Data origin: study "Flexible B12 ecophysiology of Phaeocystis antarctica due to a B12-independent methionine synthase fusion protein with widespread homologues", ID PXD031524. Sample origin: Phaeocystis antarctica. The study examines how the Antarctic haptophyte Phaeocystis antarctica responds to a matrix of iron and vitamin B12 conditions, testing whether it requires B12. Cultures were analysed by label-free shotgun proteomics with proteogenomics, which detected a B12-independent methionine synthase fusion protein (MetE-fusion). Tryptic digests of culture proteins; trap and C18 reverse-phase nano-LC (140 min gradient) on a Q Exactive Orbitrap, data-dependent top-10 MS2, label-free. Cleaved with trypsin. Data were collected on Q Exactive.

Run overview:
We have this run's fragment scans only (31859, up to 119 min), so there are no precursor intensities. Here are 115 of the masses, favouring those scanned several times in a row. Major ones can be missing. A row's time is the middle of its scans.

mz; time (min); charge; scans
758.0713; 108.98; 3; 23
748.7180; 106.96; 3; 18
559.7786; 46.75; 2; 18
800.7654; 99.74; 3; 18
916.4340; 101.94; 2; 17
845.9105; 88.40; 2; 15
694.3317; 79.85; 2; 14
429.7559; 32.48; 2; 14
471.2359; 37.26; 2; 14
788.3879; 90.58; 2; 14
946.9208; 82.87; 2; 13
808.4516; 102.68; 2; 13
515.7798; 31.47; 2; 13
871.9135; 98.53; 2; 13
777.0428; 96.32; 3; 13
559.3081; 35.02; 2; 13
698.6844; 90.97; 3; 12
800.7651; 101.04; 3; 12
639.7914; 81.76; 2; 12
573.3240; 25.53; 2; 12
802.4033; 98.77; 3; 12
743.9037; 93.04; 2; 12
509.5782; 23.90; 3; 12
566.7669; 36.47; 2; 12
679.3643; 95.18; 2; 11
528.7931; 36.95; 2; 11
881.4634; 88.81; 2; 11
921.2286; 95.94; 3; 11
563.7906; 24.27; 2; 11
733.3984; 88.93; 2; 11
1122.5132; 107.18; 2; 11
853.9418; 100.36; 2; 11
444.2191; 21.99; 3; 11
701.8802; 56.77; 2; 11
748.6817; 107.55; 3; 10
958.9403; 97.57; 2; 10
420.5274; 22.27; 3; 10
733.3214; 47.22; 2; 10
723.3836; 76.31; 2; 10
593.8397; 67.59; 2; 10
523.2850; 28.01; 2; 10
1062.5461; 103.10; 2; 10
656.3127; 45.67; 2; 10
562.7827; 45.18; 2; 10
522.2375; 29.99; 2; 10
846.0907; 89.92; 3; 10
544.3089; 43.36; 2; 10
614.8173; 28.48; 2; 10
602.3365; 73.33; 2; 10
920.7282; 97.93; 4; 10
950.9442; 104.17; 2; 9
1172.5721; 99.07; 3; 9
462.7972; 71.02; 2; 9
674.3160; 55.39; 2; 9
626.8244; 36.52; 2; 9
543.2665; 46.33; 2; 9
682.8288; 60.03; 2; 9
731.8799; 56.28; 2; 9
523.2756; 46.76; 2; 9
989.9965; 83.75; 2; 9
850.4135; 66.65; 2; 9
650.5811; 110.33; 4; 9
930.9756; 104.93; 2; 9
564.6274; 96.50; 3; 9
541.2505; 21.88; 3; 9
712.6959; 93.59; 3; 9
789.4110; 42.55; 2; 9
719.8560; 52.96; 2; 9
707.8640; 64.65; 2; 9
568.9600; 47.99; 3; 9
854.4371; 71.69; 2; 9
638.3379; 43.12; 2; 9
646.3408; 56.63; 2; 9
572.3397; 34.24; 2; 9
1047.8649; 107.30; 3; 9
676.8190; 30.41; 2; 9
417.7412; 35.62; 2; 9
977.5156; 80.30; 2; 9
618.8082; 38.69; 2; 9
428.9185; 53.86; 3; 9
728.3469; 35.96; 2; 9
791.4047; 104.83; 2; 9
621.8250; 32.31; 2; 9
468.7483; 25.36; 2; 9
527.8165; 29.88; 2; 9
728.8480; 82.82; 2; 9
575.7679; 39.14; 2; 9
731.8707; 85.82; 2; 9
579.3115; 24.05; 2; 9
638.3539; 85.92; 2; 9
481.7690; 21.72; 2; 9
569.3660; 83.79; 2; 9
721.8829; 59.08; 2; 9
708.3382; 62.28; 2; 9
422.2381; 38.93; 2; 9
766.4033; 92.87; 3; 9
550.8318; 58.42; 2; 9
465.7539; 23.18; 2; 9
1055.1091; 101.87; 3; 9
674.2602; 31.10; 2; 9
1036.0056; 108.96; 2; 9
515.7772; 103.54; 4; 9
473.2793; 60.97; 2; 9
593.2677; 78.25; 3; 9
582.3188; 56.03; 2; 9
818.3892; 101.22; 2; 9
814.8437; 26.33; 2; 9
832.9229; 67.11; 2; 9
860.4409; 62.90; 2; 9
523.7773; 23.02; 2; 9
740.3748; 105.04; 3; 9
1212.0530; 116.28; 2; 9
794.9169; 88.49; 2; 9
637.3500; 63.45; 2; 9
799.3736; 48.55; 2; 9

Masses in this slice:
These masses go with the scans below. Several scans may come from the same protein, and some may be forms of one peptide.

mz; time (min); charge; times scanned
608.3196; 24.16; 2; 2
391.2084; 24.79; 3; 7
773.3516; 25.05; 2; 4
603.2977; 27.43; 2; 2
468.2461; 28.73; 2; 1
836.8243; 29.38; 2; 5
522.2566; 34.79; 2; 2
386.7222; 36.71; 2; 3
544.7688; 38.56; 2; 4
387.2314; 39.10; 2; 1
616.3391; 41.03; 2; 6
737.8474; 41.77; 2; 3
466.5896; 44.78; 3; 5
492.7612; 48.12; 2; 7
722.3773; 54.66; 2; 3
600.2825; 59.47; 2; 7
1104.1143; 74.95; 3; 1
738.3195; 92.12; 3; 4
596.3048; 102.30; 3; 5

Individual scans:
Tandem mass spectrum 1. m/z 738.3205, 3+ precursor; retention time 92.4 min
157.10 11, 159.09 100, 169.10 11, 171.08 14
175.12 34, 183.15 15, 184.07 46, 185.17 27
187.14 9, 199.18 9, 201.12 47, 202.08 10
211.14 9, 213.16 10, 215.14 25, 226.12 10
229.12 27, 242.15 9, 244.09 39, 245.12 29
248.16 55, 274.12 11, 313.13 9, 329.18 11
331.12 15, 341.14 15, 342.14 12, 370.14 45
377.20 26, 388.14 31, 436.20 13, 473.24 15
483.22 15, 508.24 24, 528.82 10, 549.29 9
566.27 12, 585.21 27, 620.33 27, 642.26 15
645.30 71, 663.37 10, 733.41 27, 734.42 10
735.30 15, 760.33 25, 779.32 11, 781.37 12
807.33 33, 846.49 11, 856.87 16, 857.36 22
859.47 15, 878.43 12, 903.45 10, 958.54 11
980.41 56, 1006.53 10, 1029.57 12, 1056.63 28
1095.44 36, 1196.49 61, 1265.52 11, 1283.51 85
Annotation: nothing assigned
Matches: unknown

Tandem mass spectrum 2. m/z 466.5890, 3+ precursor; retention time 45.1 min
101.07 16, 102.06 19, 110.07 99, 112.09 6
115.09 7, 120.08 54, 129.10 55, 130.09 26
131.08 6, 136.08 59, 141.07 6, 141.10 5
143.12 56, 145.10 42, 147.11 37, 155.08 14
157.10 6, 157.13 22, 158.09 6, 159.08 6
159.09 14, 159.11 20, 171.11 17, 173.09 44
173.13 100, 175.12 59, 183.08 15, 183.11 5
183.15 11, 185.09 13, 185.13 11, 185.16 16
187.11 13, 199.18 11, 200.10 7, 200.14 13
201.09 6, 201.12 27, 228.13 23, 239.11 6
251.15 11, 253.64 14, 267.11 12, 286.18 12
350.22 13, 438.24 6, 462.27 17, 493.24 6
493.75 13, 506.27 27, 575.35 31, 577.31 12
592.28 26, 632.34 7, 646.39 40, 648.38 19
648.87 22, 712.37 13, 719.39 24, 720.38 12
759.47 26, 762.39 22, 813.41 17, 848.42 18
Annotation: y1 +R 175.12; y4 +PYA 506.27; y4 2+ 253.64; y5 +A 577.31; y7 +AA 719.39; y8 +E 848.42; y9 2+ +H 493.24; b2 +SI 201.12; y1-NH3 158.09; b2-H2O 183.11; a2 173.13; int(VIH) 350.22; immonium E 102.06; immonium H 110.07; immonium R-NH3 112.09; immonium Y 136.08
Matches:
- SIVIHEAAAPYAR, 99%
Source protein: Superoxide dismutase copper/zinc binding domain-containing protein (PANT1444_LOCUS20194, A0A7S0NFT1)

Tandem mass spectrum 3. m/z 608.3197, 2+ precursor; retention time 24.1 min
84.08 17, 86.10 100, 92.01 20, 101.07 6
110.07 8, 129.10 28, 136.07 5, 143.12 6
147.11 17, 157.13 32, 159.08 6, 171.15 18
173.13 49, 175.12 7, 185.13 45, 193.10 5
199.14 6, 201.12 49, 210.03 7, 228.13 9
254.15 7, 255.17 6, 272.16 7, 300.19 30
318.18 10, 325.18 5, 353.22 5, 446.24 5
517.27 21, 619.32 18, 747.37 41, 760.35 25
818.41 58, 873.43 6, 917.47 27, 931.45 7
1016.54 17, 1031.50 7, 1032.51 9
Annotation: y1 +K 147.11; y3 +GN 318.18; y4 +Q 446.24; y5 +A 517.27; y7 +NE 760.35; y8 +L 873.43; y10 +TG 1031.50; b2 +IA 185.13; y1-H2O 129.10; b4-H2O 325.18; a2 157.13; int(TGL-H2O) 254.15; int(TGL) 272.16; immonium K-NH3 84.08; immonium L/I 86.10; immonium Q 101.07
Matches:
- IATGLNEAQGNK, 99%
Source protein: 50S ribosomal protein L10 (PANT1444_LOCUS6068, A0A7S0HIH1)

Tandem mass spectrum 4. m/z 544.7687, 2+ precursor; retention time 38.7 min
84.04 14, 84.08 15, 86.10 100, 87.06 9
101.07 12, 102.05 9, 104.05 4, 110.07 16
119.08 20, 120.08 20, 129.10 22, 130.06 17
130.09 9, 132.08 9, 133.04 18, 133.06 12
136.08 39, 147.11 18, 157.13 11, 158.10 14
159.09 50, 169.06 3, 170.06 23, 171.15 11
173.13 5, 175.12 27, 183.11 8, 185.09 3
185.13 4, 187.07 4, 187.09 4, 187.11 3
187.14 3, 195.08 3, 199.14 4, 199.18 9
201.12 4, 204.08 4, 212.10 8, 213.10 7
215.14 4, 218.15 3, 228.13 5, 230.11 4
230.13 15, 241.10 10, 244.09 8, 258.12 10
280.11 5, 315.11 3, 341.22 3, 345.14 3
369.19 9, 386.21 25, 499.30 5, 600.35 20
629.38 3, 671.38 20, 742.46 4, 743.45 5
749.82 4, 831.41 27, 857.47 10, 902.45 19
Annotation: y1 +R 175.12; y3 +PN 386.21; y4 +I 499.30; y5 +T 600.35; y6 +A 671.38; y7 +C[+57.0215] 831.41; y8 +A 902.45; b2 +WA 258.12; y3-NH3 369.19; a2 230.13; int(TI-CO) 187.14; int(PN) 212.10; int(TI) 215.14; immonium L/I 86.10; immonium N 87.06; immonium C(cam) 133.04; immonium W 159.09
Matches:
- WAC[+57.0215]ATIPNR, 99%
Source protein: Superoxide dismutase copper/zinc binding domain-containing protein (PANT1444_LOCUS20194, A0A7S0NFT1)

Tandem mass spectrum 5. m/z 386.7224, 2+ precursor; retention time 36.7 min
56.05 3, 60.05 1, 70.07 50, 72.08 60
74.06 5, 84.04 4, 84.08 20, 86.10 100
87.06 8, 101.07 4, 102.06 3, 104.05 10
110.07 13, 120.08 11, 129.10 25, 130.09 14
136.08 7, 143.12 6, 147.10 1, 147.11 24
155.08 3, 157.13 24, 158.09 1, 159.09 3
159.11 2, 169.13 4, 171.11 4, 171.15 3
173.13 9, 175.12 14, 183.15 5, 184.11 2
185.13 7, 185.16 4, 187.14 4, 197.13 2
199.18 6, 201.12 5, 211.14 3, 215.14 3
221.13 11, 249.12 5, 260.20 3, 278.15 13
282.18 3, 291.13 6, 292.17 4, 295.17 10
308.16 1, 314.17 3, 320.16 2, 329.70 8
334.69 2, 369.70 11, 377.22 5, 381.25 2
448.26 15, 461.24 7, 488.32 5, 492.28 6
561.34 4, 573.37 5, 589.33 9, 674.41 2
Annotation: y1 +K 147.11; y2 +M 278.15; y3 +V 377.22; y4 +A 448.26; y5 +L 561.34; y6 2+ +P 329.70; y1-H2O 129.10; y1-NH3 130.09; b3-NH3 308.16; a1 87.06; a2 184.11; int(AV-CO) 143.12; int(LA-CO) 157.13; int(AV) 171.11; int(PL-CO) 183.15; int(LA) 185.13; int(PL) 211.14; int(PLA) 282.18; int(PLAV) 381.25; immonium P 70.07; immonium V 72.08; immonium K-NH3 84.08; immonium L/I 86.10; immonium M 104.05
Matches:
- NPLAVMK, 99%
Source protein: ShKT domain-containing protein (PANT1444_LOCUS7742, A0A7S0HHT1)

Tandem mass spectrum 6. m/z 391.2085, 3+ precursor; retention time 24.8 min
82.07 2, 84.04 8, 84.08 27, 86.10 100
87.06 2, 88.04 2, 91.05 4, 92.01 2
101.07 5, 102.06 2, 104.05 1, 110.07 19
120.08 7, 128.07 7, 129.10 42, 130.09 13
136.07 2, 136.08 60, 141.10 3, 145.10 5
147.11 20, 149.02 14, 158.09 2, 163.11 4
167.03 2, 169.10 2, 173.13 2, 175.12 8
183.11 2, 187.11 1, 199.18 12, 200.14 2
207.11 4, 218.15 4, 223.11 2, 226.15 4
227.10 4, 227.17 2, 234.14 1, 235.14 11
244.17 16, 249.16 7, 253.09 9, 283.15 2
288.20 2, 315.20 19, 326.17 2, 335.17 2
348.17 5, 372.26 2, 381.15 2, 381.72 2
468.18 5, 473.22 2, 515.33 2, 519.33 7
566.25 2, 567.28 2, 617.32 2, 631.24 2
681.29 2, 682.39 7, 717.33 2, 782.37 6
Annotation: y1 +K 147.11; y2 +A 218.15; y3 +P 315.20; y7 782.37; y8 2+ +Y 473.22; b2 +IL 227.17; y1-H2O 129.10; y1-NH3 130.09; y2-H2O 200.14; a2 199.18; int(PA-CO) 141.10; int(PA) 169.10; int(HD) 253.09; int(QHD) 381.15; int(SQHD) 468.18; immonium Q-NH3 84.04; immonium K-NH3 84.08; immonium L/I 86.10; immonium D 88.04; immonium Q 101.07; immonium H 110.07; immonium Y 136.08
Matches:
- ILYSQHDPAK, 99%
Source protein: Proteasome subunit alpha type (PANT1444_LOCUS3199, A0A7S0E4D6)

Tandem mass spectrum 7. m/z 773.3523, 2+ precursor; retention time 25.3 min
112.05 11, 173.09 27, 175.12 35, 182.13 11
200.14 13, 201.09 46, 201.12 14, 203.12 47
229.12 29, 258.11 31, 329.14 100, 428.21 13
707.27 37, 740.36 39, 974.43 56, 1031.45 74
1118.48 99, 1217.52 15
Annotation: y1 +R 175.12; y5 707.27; y8 +PAV 974.43; y9 +G 1031.45; y10 +S 1118.48; b2 +AE 201.09; b3 +Q 329.14; b4 +V 428.21; a2 173.09; int(EQ) 258.11
Matches:
- AEQVSGPAVC[+57.0215]QEDR, 99%
Source protein: CSD domain-containing protein (PANT1444_LOCUS5239, A0A7S0E9A9)

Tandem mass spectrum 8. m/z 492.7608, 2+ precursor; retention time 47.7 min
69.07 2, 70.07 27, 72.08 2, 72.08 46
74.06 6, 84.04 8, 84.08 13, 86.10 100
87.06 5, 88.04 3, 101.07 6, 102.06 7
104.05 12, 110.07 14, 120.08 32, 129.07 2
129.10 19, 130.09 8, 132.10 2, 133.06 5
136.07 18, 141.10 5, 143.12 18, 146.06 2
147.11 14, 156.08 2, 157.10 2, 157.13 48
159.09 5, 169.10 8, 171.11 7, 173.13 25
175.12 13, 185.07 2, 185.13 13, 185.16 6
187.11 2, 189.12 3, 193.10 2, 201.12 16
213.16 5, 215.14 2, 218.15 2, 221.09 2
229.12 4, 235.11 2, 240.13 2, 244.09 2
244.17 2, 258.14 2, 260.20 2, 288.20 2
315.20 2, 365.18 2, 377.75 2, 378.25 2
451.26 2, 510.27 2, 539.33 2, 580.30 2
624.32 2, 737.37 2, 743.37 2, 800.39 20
Annotation: y1 +R 175.12; y2 +I 288.20; y3 +Y 451.26; y4 +E 580.30; y5 +Y 743.37; y6 +G 800.39; b2 +AI 185.13; a2 157.13; immonium E-H2O 84.04; immonium L/I 86.10; immonium E 102.06; immonium Y 136.07
Matches:
- AIGYEYIR, 99%
Source protein: Mitochondrial carrier protein (PANT1444_LOCUS5938, A0A7S0EB55)

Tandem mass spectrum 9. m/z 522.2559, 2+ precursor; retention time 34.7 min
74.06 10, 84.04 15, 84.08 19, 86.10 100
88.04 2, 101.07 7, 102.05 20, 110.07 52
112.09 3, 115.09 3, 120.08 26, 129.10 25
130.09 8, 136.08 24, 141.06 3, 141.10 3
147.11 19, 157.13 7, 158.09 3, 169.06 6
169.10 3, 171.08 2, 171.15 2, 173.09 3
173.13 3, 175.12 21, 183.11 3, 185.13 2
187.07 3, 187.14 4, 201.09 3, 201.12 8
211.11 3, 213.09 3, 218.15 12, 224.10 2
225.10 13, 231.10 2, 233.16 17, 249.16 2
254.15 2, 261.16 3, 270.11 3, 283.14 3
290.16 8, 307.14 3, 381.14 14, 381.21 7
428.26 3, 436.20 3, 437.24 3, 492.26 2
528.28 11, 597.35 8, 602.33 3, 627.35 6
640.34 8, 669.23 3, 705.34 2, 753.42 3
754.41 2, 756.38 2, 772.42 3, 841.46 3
Annotation: y1 +K 147.11; y2 +A 218.15; y3 +Y 381.21; y4 +F 528.28; y5 +V 627.35; b2 +EG 187.07; y1-H2O 129.10; y1-NH3 130.09; y2-NH3 201.12; b2-H2O 169.06; b3-H2O 270.11; a1 102.05; immonium T 74.06; immonium E-H2O 84.04; immonium K-NH3 84.08; immonium F 120.08; immonium Y 136.08
Matches:
- EGTEVFYAK, 99%
Source protein: CSD domain-containing protein (PANT1444_LOCUS5239, A0A7S0E9A9)

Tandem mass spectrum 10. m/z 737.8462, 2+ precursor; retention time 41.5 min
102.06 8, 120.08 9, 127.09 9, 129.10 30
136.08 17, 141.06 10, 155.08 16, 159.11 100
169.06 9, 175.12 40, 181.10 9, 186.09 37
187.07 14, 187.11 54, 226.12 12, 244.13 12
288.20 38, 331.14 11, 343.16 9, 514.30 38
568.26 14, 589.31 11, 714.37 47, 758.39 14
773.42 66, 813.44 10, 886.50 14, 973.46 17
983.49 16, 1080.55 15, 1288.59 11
Annotation: y1 +R 175.12; y2 +L 288.20; y4 +PE 514.30; y6 +AE 714.37; y7 +V 813.44; y11 1288.59; b2 +SV 187.11; b3 +G 244.13; b3-H2O 226.12; a2 159.11; int(GE-H2O) 169.06; int(GE) 187.07; int(C[+57.0215]VA) 331.14; immonium E 102.06
Matches:
- SVGEEC[+57.0215]VAEPELR, 99%
Source protein: tyrosine--tRNA ligase (PANT1444_LOCUS7241, A0A7S0EEZ0)

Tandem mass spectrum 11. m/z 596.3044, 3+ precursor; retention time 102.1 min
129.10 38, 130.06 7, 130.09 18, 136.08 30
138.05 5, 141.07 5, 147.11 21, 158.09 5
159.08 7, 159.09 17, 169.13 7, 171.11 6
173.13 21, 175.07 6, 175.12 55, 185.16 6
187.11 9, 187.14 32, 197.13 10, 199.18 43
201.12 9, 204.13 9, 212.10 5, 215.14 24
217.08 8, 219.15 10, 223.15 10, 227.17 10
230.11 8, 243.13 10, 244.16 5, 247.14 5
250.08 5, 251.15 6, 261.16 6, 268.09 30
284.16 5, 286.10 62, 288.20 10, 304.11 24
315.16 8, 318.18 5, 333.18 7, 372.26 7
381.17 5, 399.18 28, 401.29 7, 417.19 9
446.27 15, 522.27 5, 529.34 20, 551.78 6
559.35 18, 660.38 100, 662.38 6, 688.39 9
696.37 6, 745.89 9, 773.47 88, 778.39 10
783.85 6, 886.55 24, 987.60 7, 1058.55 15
Annotation: nothing assigned
Matches: none found

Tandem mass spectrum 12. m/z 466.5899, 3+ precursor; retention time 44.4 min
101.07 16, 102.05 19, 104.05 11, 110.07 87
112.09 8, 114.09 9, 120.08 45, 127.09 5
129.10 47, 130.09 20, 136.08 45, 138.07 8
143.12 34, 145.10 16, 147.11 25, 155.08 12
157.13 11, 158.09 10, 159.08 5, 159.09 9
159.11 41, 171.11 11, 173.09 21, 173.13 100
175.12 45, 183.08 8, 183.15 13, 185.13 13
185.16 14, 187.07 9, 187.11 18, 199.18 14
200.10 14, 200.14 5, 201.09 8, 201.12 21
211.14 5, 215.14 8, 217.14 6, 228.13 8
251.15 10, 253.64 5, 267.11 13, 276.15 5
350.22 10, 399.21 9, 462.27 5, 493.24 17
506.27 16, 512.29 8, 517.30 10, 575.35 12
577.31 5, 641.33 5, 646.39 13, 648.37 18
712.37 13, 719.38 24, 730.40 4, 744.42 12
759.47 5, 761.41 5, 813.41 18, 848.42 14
Same precursor as scan 2. Recurring here: scan 2's b2, y1, y4, y4 2+, y5, y7, y8 and y9 2+.
Annotation: y1 +R 175.12; y4 +PYA 506.27; y4 2+ 253.64; y5 +A 577.31; y7 +AA 719.38; y8 +E 848.42; y9 2+ +H 493.24; b2 +SI 201.12; y1-NH3 158.09; a2 173.13; int(VIH) 350.22; immonium E 102.05; immonium H 110.07; immonium R-NH3 112.09; immonium Y 136.08
Matches:
- SIVIHEAAAPYAR, 99%
Source protein: Superoxide dismutase copper/zinc binding domain-containing protein (PANT1444_LOCUS20194, A0A7S0NFT1)

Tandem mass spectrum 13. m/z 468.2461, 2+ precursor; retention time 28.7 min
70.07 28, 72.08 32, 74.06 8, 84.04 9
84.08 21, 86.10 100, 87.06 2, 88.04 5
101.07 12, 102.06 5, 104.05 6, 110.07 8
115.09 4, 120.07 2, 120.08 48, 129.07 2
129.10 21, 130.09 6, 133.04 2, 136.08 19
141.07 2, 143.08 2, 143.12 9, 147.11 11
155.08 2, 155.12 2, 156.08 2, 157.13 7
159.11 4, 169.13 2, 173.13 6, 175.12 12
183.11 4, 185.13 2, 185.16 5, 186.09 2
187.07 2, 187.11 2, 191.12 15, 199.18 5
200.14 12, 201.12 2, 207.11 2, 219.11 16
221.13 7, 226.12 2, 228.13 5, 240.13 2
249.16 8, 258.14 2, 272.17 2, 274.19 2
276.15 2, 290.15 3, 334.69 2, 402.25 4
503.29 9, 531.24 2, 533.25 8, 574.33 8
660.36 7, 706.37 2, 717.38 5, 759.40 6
Annotation: y1 +K 147.11; y2 +E 276.15; y5 +AGE 533.25; y7 +AI 717.38; b2 +FA 219.11; b3 +A 290.15; y1-H2O 129.10; y1-NH3 130.09; y2-H2O 258.14; a2 191.12; immonium E-H2O 84.04; immonium K-NH3 84.08; immonium L/I 86.10; immonium E 102.06; immonium F 120.08
Matches:
- FAAIAGEEK, 95%
Source protein: 50S ribosomal protein L10 (PANT1444_LOCUS6068, A0A7S0HIH1)

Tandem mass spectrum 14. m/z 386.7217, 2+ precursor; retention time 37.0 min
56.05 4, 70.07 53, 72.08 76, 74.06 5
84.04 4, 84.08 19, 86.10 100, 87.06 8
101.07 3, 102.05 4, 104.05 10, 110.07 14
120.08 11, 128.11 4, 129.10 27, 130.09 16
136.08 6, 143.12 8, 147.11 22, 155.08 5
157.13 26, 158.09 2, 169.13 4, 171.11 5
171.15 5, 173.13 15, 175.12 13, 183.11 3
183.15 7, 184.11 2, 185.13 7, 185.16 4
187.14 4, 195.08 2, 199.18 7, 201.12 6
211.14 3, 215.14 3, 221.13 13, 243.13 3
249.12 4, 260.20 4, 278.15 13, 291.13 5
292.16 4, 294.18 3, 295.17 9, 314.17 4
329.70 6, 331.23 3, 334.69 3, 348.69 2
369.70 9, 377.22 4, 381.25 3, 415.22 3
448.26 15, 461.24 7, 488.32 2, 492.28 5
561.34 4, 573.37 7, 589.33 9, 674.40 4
Same precursor as scan 5 and at about the same time. Recurring here: that scan's y1, y2, y3, y4, y5 and y6 2+.
Annotation: y1 +K 147.11; y2 +M 278.15; y3 +V 377.22; y4 +A 448.26; y5 +L 561.34; y6 2+ +P 329.70; y1-H2O 129.10; y1-NH3 130.09; b2-NH3 195.08; a1 87.06; a2 184.11; int(AV-CO) 143.12; int(LA-CO) 157.13; int(AV) 171.11; int(PL-CO) 183.15; int(LA) 185.13; int(PL) 211.14; int(PLAV) 381.25; immonium P 70.07; immonium V 72.08; immonium K-NH3 84.08; immonium L/I 86.10; immonium M 104.05
Matches:
- NPLAVMK, 99%
Source protein: ShKT domain-containing protein (PANT1444_LOCUS7742, A0A7S0HHT1)

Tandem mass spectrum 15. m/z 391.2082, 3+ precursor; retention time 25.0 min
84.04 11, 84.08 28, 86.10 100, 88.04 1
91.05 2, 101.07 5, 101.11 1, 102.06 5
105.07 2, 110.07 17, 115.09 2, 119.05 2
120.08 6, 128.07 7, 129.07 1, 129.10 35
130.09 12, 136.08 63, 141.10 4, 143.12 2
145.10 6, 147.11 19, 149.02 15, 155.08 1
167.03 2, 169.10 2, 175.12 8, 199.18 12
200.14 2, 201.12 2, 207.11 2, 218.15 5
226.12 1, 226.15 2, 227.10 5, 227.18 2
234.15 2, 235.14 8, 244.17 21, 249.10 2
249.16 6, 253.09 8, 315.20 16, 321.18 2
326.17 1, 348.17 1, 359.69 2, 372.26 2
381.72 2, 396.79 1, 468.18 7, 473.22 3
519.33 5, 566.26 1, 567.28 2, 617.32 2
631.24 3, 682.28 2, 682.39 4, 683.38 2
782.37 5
Same precursor as scan 6 and at about the same time. Shared peaks include scan 6's b2, y1, y2, y3, y7 and y8 2+.
Annotation: y1 +K 147.11; y2 +A 218.15; y3 +P 315.20; y5 +HD 567.28; y7 +SQ 782.37; y8 2+ +Y 473.22; b2 +IL 227.18; y1-H2O 129.10; y1-NH3 130.09; y2-H2O 200.14; y2-NH3 201.12; a2 199.18; int(PA-CO) 141.10; int(PA) 169.10; int(HD) 253.09; int(SQHD) 468.18; immonium Q-NH3 84.04; immonium K-NH3 84.08; immonium L/I 86.10; immonium D 88.04; immonium Q 101.07; immonium K 101.11; immonium H 110.07; immonium Y 136.08
Matches:
- ILYSQHDPAK, 99%
Source protein: Proteasome subunit alpha type (PANT1444_LOCUS3199, A0A7S0E4D6)

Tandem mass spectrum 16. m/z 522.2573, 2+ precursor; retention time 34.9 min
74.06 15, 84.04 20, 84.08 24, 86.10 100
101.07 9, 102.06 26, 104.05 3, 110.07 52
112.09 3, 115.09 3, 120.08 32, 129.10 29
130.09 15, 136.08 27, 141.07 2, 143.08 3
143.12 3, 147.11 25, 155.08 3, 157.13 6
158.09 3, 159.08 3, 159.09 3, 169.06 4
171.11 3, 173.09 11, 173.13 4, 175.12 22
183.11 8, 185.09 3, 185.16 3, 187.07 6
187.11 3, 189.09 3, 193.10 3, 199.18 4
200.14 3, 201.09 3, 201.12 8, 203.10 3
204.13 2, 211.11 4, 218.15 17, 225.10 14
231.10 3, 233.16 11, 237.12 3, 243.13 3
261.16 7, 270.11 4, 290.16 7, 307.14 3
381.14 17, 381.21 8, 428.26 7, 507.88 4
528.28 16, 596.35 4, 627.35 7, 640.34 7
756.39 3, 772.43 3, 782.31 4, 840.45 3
The same precursor as scan 9 and at about the same time. The peaks in common include scan 9's b2, y1, y2, y3, y4 and y5.
Annotation: y1 +K 147.11; y2 +A 218.15; y3 +Y 381.21; y4 +F 528.28; y5 +V 627.35; y6 +E 756.39; b2 +EG 187.07; y1-H2O 129.10; y1-NH3 130.09; y2-H2O 200.14; y2-NH3 201.12; b2-H2O 169.06; b3-H2O 270.11; a1 102.06; a2 159.08; immonium T 74.06; immonium E-H2O 84.04; immonium K-NH3 84.08; immonium F 120.08; immonium Y 136.08
Matches:
- EGTEVFYAK, 99%
Source protein: CSD domain-containing protein (PANT1444_LOCUS5239, A0A7S0E9A9)

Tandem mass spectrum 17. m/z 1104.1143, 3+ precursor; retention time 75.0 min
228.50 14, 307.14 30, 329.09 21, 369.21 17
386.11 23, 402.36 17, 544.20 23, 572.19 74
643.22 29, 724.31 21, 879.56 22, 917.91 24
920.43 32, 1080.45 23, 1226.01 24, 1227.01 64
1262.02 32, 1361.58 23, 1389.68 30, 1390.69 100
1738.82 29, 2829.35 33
Annotation: y2 +C[+57.0215]K 307.14; y6 724.31; y8 +PV 920.43; y9 +C[+57.0215] 1080.45; y22 2+ 1226.01; y25 2+ +AEA 1361.58; b3-NH3 329.09; b4-NH3 386.11; b5-NH3 572.19; b6-NH3 643.22
Matches:
- QC[+57.0215]GGWAEAGGC[+57.0215]NDNPGFMALHC[+57.0215]PVTC[+57.0215]GVC[+57.0215]K, 60%
Source protein: ShKT domain-containing protein (PANT1444_LOCUS7742, A0A7S0HHT1), if the peptide is right

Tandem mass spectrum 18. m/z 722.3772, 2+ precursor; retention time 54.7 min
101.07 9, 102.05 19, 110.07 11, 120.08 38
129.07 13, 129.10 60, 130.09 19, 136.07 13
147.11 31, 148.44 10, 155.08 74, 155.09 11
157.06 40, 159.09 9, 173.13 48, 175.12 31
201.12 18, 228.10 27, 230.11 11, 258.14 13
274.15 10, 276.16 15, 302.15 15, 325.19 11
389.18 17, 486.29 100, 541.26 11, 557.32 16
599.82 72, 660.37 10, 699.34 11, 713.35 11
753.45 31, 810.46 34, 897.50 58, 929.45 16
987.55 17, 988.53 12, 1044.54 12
Annotation: y1 +K 147.11; y2 +E 276.16; y4 +PL 486.29; y5 +A 557.32; y7 +PV 753.45; y8 +G 810.46; y9 +S 897.50; y12 2+ +PGF 599.82; y1-H2O 129.10; y1-NH3 130.09; y2-H2O 258.14; b2-H2O 157.06; b3-H2O 228.10; int(PG) 155.08; int(PGF) 302.15; int(GPVA) 325.19; int(PGFS) 389.18; immonium E 102.05; immonium F 120.08
Matches:
- SSAPGFSGPVAPLEK, 99%
Source protein: MIF4G domain-containing protein (PANT1444_LOCUS5558, A0A7S0HFH4)

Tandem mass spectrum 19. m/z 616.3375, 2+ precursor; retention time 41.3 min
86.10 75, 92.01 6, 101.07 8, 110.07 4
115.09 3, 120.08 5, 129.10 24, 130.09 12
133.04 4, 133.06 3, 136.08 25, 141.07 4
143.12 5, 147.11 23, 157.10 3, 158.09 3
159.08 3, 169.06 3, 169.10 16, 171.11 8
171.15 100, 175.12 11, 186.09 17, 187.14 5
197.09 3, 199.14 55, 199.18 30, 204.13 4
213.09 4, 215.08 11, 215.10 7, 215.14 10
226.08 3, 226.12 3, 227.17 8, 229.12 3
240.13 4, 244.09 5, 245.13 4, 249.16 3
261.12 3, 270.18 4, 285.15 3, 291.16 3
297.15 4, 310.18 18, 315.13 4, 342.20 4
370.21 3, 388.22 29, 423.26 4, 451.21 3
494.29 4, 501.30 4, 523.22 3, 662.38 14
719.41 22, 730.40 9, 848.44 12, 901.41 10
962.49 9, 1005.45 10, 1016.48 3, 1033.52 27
Annotation: y1 +K 147.11; y2 +Y 310.18; y3 +L 423.26; y4 +A 494.29; y6 +PA 662.38; y7 +G 719.41; y8 +E 848.44; y9 +N 962.49; y10 +A 1033.52; b2 +VV 199.14; b3 +A 270.18; y1-H2O 129.10; y1-NH3 130.09; a2 171.15; int(VA-CO) 143.12; int(AN-CO) 158.09; int(PA) 169.10; int(VA) 171.11; int(AN) 186.09; int(NE-H2O) 226.08; int(GPA) 226.12; int(PAA) 240.13; int(NE) 244.09; int(VAN) 285.15; int(GPAA) 297.15; int(ANE) 315.13; immonium L/I 86.10; immonium Y 136.08
Matches:
- VVANEGPAALYK, 99%
Source protein: Mitochondrial carrier protein (PANT1444_LOCUS5938, A0A7S0EB55)

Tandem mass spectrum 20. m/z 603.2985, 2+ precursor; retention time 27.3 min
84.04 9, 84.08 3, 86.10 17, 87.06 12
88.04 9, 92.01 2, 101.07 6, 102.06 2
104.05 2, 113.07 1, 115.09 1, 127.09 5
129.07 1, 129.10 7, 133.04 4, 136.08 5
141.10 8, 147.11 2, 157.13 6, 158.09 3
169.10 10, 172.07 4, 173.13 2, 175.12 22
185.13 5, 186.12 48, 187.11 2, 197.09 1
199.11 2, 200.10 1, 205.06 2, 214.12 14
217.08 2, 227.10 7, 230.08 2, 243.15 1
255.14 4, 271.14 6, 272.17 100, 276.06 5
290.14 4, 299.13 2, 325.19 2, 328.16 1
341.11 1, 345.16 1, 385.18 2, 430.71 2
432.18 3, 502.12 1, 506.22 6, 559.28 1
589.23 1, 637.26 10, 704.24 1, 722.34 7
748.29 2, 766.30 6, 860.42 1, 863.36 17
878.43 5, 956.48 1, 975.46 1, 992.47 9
Annotation: y1 +R 175.12; y2 +P 272.17; y5 +TAD 559.28; y6 +Y 722.34; y8 +GV 878.43; y9 +N 992.47; b2 +NV 214.12; b3 +N 328.16; b4 +G 385.18; y1-NH3 158.09; y2-NH3 255.14; y5-H2O 2+ 271.14; y8-H2O 860.42; y8-H2O 2+ 430.71; y9-NH3 975.46; b2-NH3 197.09; a1 87.06; a2 186.12; int(NG) 172.07; immonium D 88.04; immonium Y 136.08
Matches:
- NVNGVYTADPR, 99%
Source protein: ACT domain-containing protein (PANT1444_LOCUS19853, A0A7S0I2V6)

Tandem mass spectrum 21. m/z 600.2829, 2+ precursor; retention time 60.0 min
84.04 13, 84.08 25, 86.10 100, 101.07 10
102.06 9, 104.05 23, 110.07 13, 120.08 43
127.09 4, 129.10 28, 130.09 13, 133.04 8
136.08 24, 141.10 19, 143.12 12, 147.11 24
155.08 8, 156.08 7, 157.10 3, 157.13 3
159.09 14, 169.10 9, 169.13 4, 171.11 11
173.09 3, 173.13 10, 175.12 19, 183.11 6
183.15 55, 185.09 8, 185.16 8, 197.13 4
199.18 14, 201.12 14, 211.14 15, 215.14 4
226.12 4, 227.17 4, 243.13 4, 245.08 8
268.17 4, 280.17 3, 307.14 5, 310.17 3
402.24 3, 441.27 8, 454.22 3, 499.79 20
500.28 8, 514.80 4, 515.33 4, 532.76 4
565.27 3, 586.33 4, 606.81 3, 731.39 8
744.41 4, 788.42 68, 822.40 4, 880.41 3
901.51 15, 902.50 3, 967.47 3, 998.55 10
Annotation: nothing assigned
Matches: no reliable match

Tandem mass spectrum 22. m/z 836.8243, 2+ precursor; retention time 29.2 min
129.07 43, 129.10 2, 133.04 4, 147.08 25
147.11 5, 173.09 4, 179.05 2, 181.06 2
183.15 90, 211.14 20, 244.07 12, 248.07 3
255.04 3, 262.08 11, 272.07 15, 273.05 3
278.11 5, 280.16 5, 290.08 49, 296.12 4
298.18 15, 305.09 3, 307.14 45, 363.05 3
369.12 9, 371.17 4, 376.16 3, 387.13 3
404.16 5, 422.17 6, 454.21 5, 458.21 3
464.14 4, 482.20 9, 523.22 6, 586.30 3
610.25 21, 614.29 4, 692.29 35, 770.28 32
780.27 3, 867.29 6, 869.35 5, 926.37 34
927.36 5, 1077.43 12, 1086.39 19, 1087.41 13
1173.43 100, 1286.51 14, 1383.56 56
Annotation: y1 +K 147.11; y2 +C[+57.0215] 307.14; y3 +D 422.17; y4 +T 523.22; y5 +S 610.25; y6 +C[+57.0215] 770.28; y7 +V 869.35; y8 +G 926.37; y9 +C[+57.0215] 1086.39; y10 +S 1173.43; y11 +I 1286.51; y12 +P 1383.56; y12 2+ 692.29; b2 +EC[+57.0215] 290.08; b3 +P 387.13; y1-H2O 129.10; y3-H2O 404.16; b2-H2O 272.07; b3-H2O 369.12; b4-H2O 482.20; a2 262.08; int(PI-CO) 183.15; int(PI) 211.14; int(SC[+57.0215]) 248.07; int(PIS-H2O) 280.16; int(PIS) 298.18; int(SC[+57.0215]G) 305.09; int(C[+57.0215]PI) 371.17; int(C[+57.0215]STD) 464.14; int(PISC[+57.0215]GV) 614.29; immonium C(cam) 133.04
Matches:
- EC[+57.0215]PISC[+57.0215]GVC[+57.0215]STDC[+57.0215]K, 99%
Source protein: ShKT domain-containing protein (PANT1444_LOCUS7742, A0A7S0HHT1)

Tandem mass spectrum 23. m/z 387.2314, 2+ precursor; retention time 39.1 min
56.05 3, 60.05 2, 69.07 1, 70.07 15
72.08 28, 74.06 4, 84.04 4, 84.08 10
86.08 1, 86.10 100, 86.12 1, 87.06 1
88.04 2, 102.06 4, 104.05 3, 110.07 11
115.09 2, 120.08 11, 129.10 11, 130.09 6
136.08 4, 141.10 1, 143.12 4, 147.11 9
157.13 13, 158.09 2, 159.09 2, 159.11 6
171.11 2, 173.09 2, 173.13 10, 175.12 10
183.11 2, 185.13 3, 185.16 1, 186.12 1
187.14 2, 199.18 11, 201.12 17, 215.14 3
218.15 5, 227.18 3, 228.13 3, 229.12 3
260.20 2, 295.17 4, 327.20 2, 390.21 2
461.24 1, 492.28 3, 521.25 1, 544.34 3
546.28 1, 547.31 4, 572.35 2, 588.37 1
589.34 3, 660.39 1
Annotation: nothing assigned
Matches: unidentified

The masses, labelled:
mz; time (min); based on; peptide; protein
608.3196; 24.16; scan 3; IATGLNEAQGNK; 50S ribosomal protein L10 (A0A7S0HIH1)
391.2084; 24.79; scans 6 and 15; ILYSQHDPAK; Proteasome subunit alpha type (A0A7S0E4D6)
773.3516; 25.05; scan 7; AEQVSGPAVC[+57.0215]QEDR; CSD domain-containing protein (A0A7S0E9A9)
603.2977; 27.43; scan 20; NVNGVYTADPR; ACT domain-containing protein (A0A7S0I2V6)
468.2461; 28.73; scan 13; FAAIAGEEK; 50S ribosomal protein L10 (A0A7S0HIH1)
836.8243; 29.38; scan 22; EC[+57.0215]PISC[+57.0215]GVC[+57.0215]STDC[+57.0215]K; ShKT domain-containing protein (A0A7S0HHT1)
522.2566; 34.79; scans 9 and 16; EGTEVFYAK; CSD domain-containing protein (A0A7S0E9A9)
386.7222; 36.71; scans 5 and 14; NPLAVMK; ShKT domain-containing protein (A0A7S0HHT1)
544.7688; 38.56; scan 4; WAC[+57.0215]ATIPNR; Superoxide dismutase copper/zinc binding domain-containing protein (A0A7S0NFT1)
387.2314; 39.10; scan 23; unlabelled; -
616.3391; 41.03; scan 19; VVANEGPAALYK; Mitochondrial carrier protein (A0A7S0EB55)
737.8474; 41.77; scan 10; SVGEEC[+57.0215]VAEPELR; tyrosine--tRNA ligase (A0A7S0EEZ0)
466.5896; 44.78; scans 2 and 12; SIVIHEAAAPYAR; Superoxide dismutase copper/zinc binding domain-containing protein (A0A7S0NFT1)
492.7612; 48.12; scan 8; AIGYEYIR; Mitochondrial carrier protein (A0A7S0EB55)
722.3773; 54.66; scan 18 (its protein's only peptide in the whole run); SSAPGFSGPVAPLEK; MIF4G domain-containing protein (A0A7S0HFH4) (rests on one peptide)
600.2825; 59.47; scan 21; unlabelled; -
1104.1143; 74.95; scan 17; QC[+57.0215]GGWAEAGGC[+57.0215]NDNPGFMALHC[+57.0215]PVTC[+57.0215]GVC[+57.0215]K (uncertain); ShKT domain-containing protein (A0A7S0HHT1), if the peptide is right
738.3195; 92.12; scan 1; unlabelled; -
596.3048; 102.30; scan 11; unlabelled; -

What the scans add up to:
- Scans 2, 4 and 12: 2 peptides of Superoxide dismutase copper/zinc binding domain-containing protein (PANT1444_LOCUS20194, A0A7S0NFT1). These scans cover residues 36-57 of its 132 residues.
- Scans 3 and 13: 2 peptides of 50S ribosomal protein L10 (PANT1444_LOCUS6068, A0A7S0HIH1). These scans cover residues 126-134 and 230-241 of its 256 residues.
- Scans 5, 14 and 22: 2 peptides of ShKT domain-containing protein (PANT1444_LOCUS7742, A0A7S0HHT1). These scans cover residues 84-97 and 193-199 of its 259 residues. Scan 17 may belong here too.
- Scans 7, 9 and 16: 2 peptides of CSD domain-containing protein (PANT1444_LOCUS5239, A0A7S0E9A9). These scans cover residues 100-108 and 119-132 of its 164 residues.
- Scans 8 and 19: 2 peptides of Mitochondrial carrier protein (PANT1444_LOCUS5938, A0A7S0EB55). These scans cover residues 95-102 and 268-279 of its 312 residues.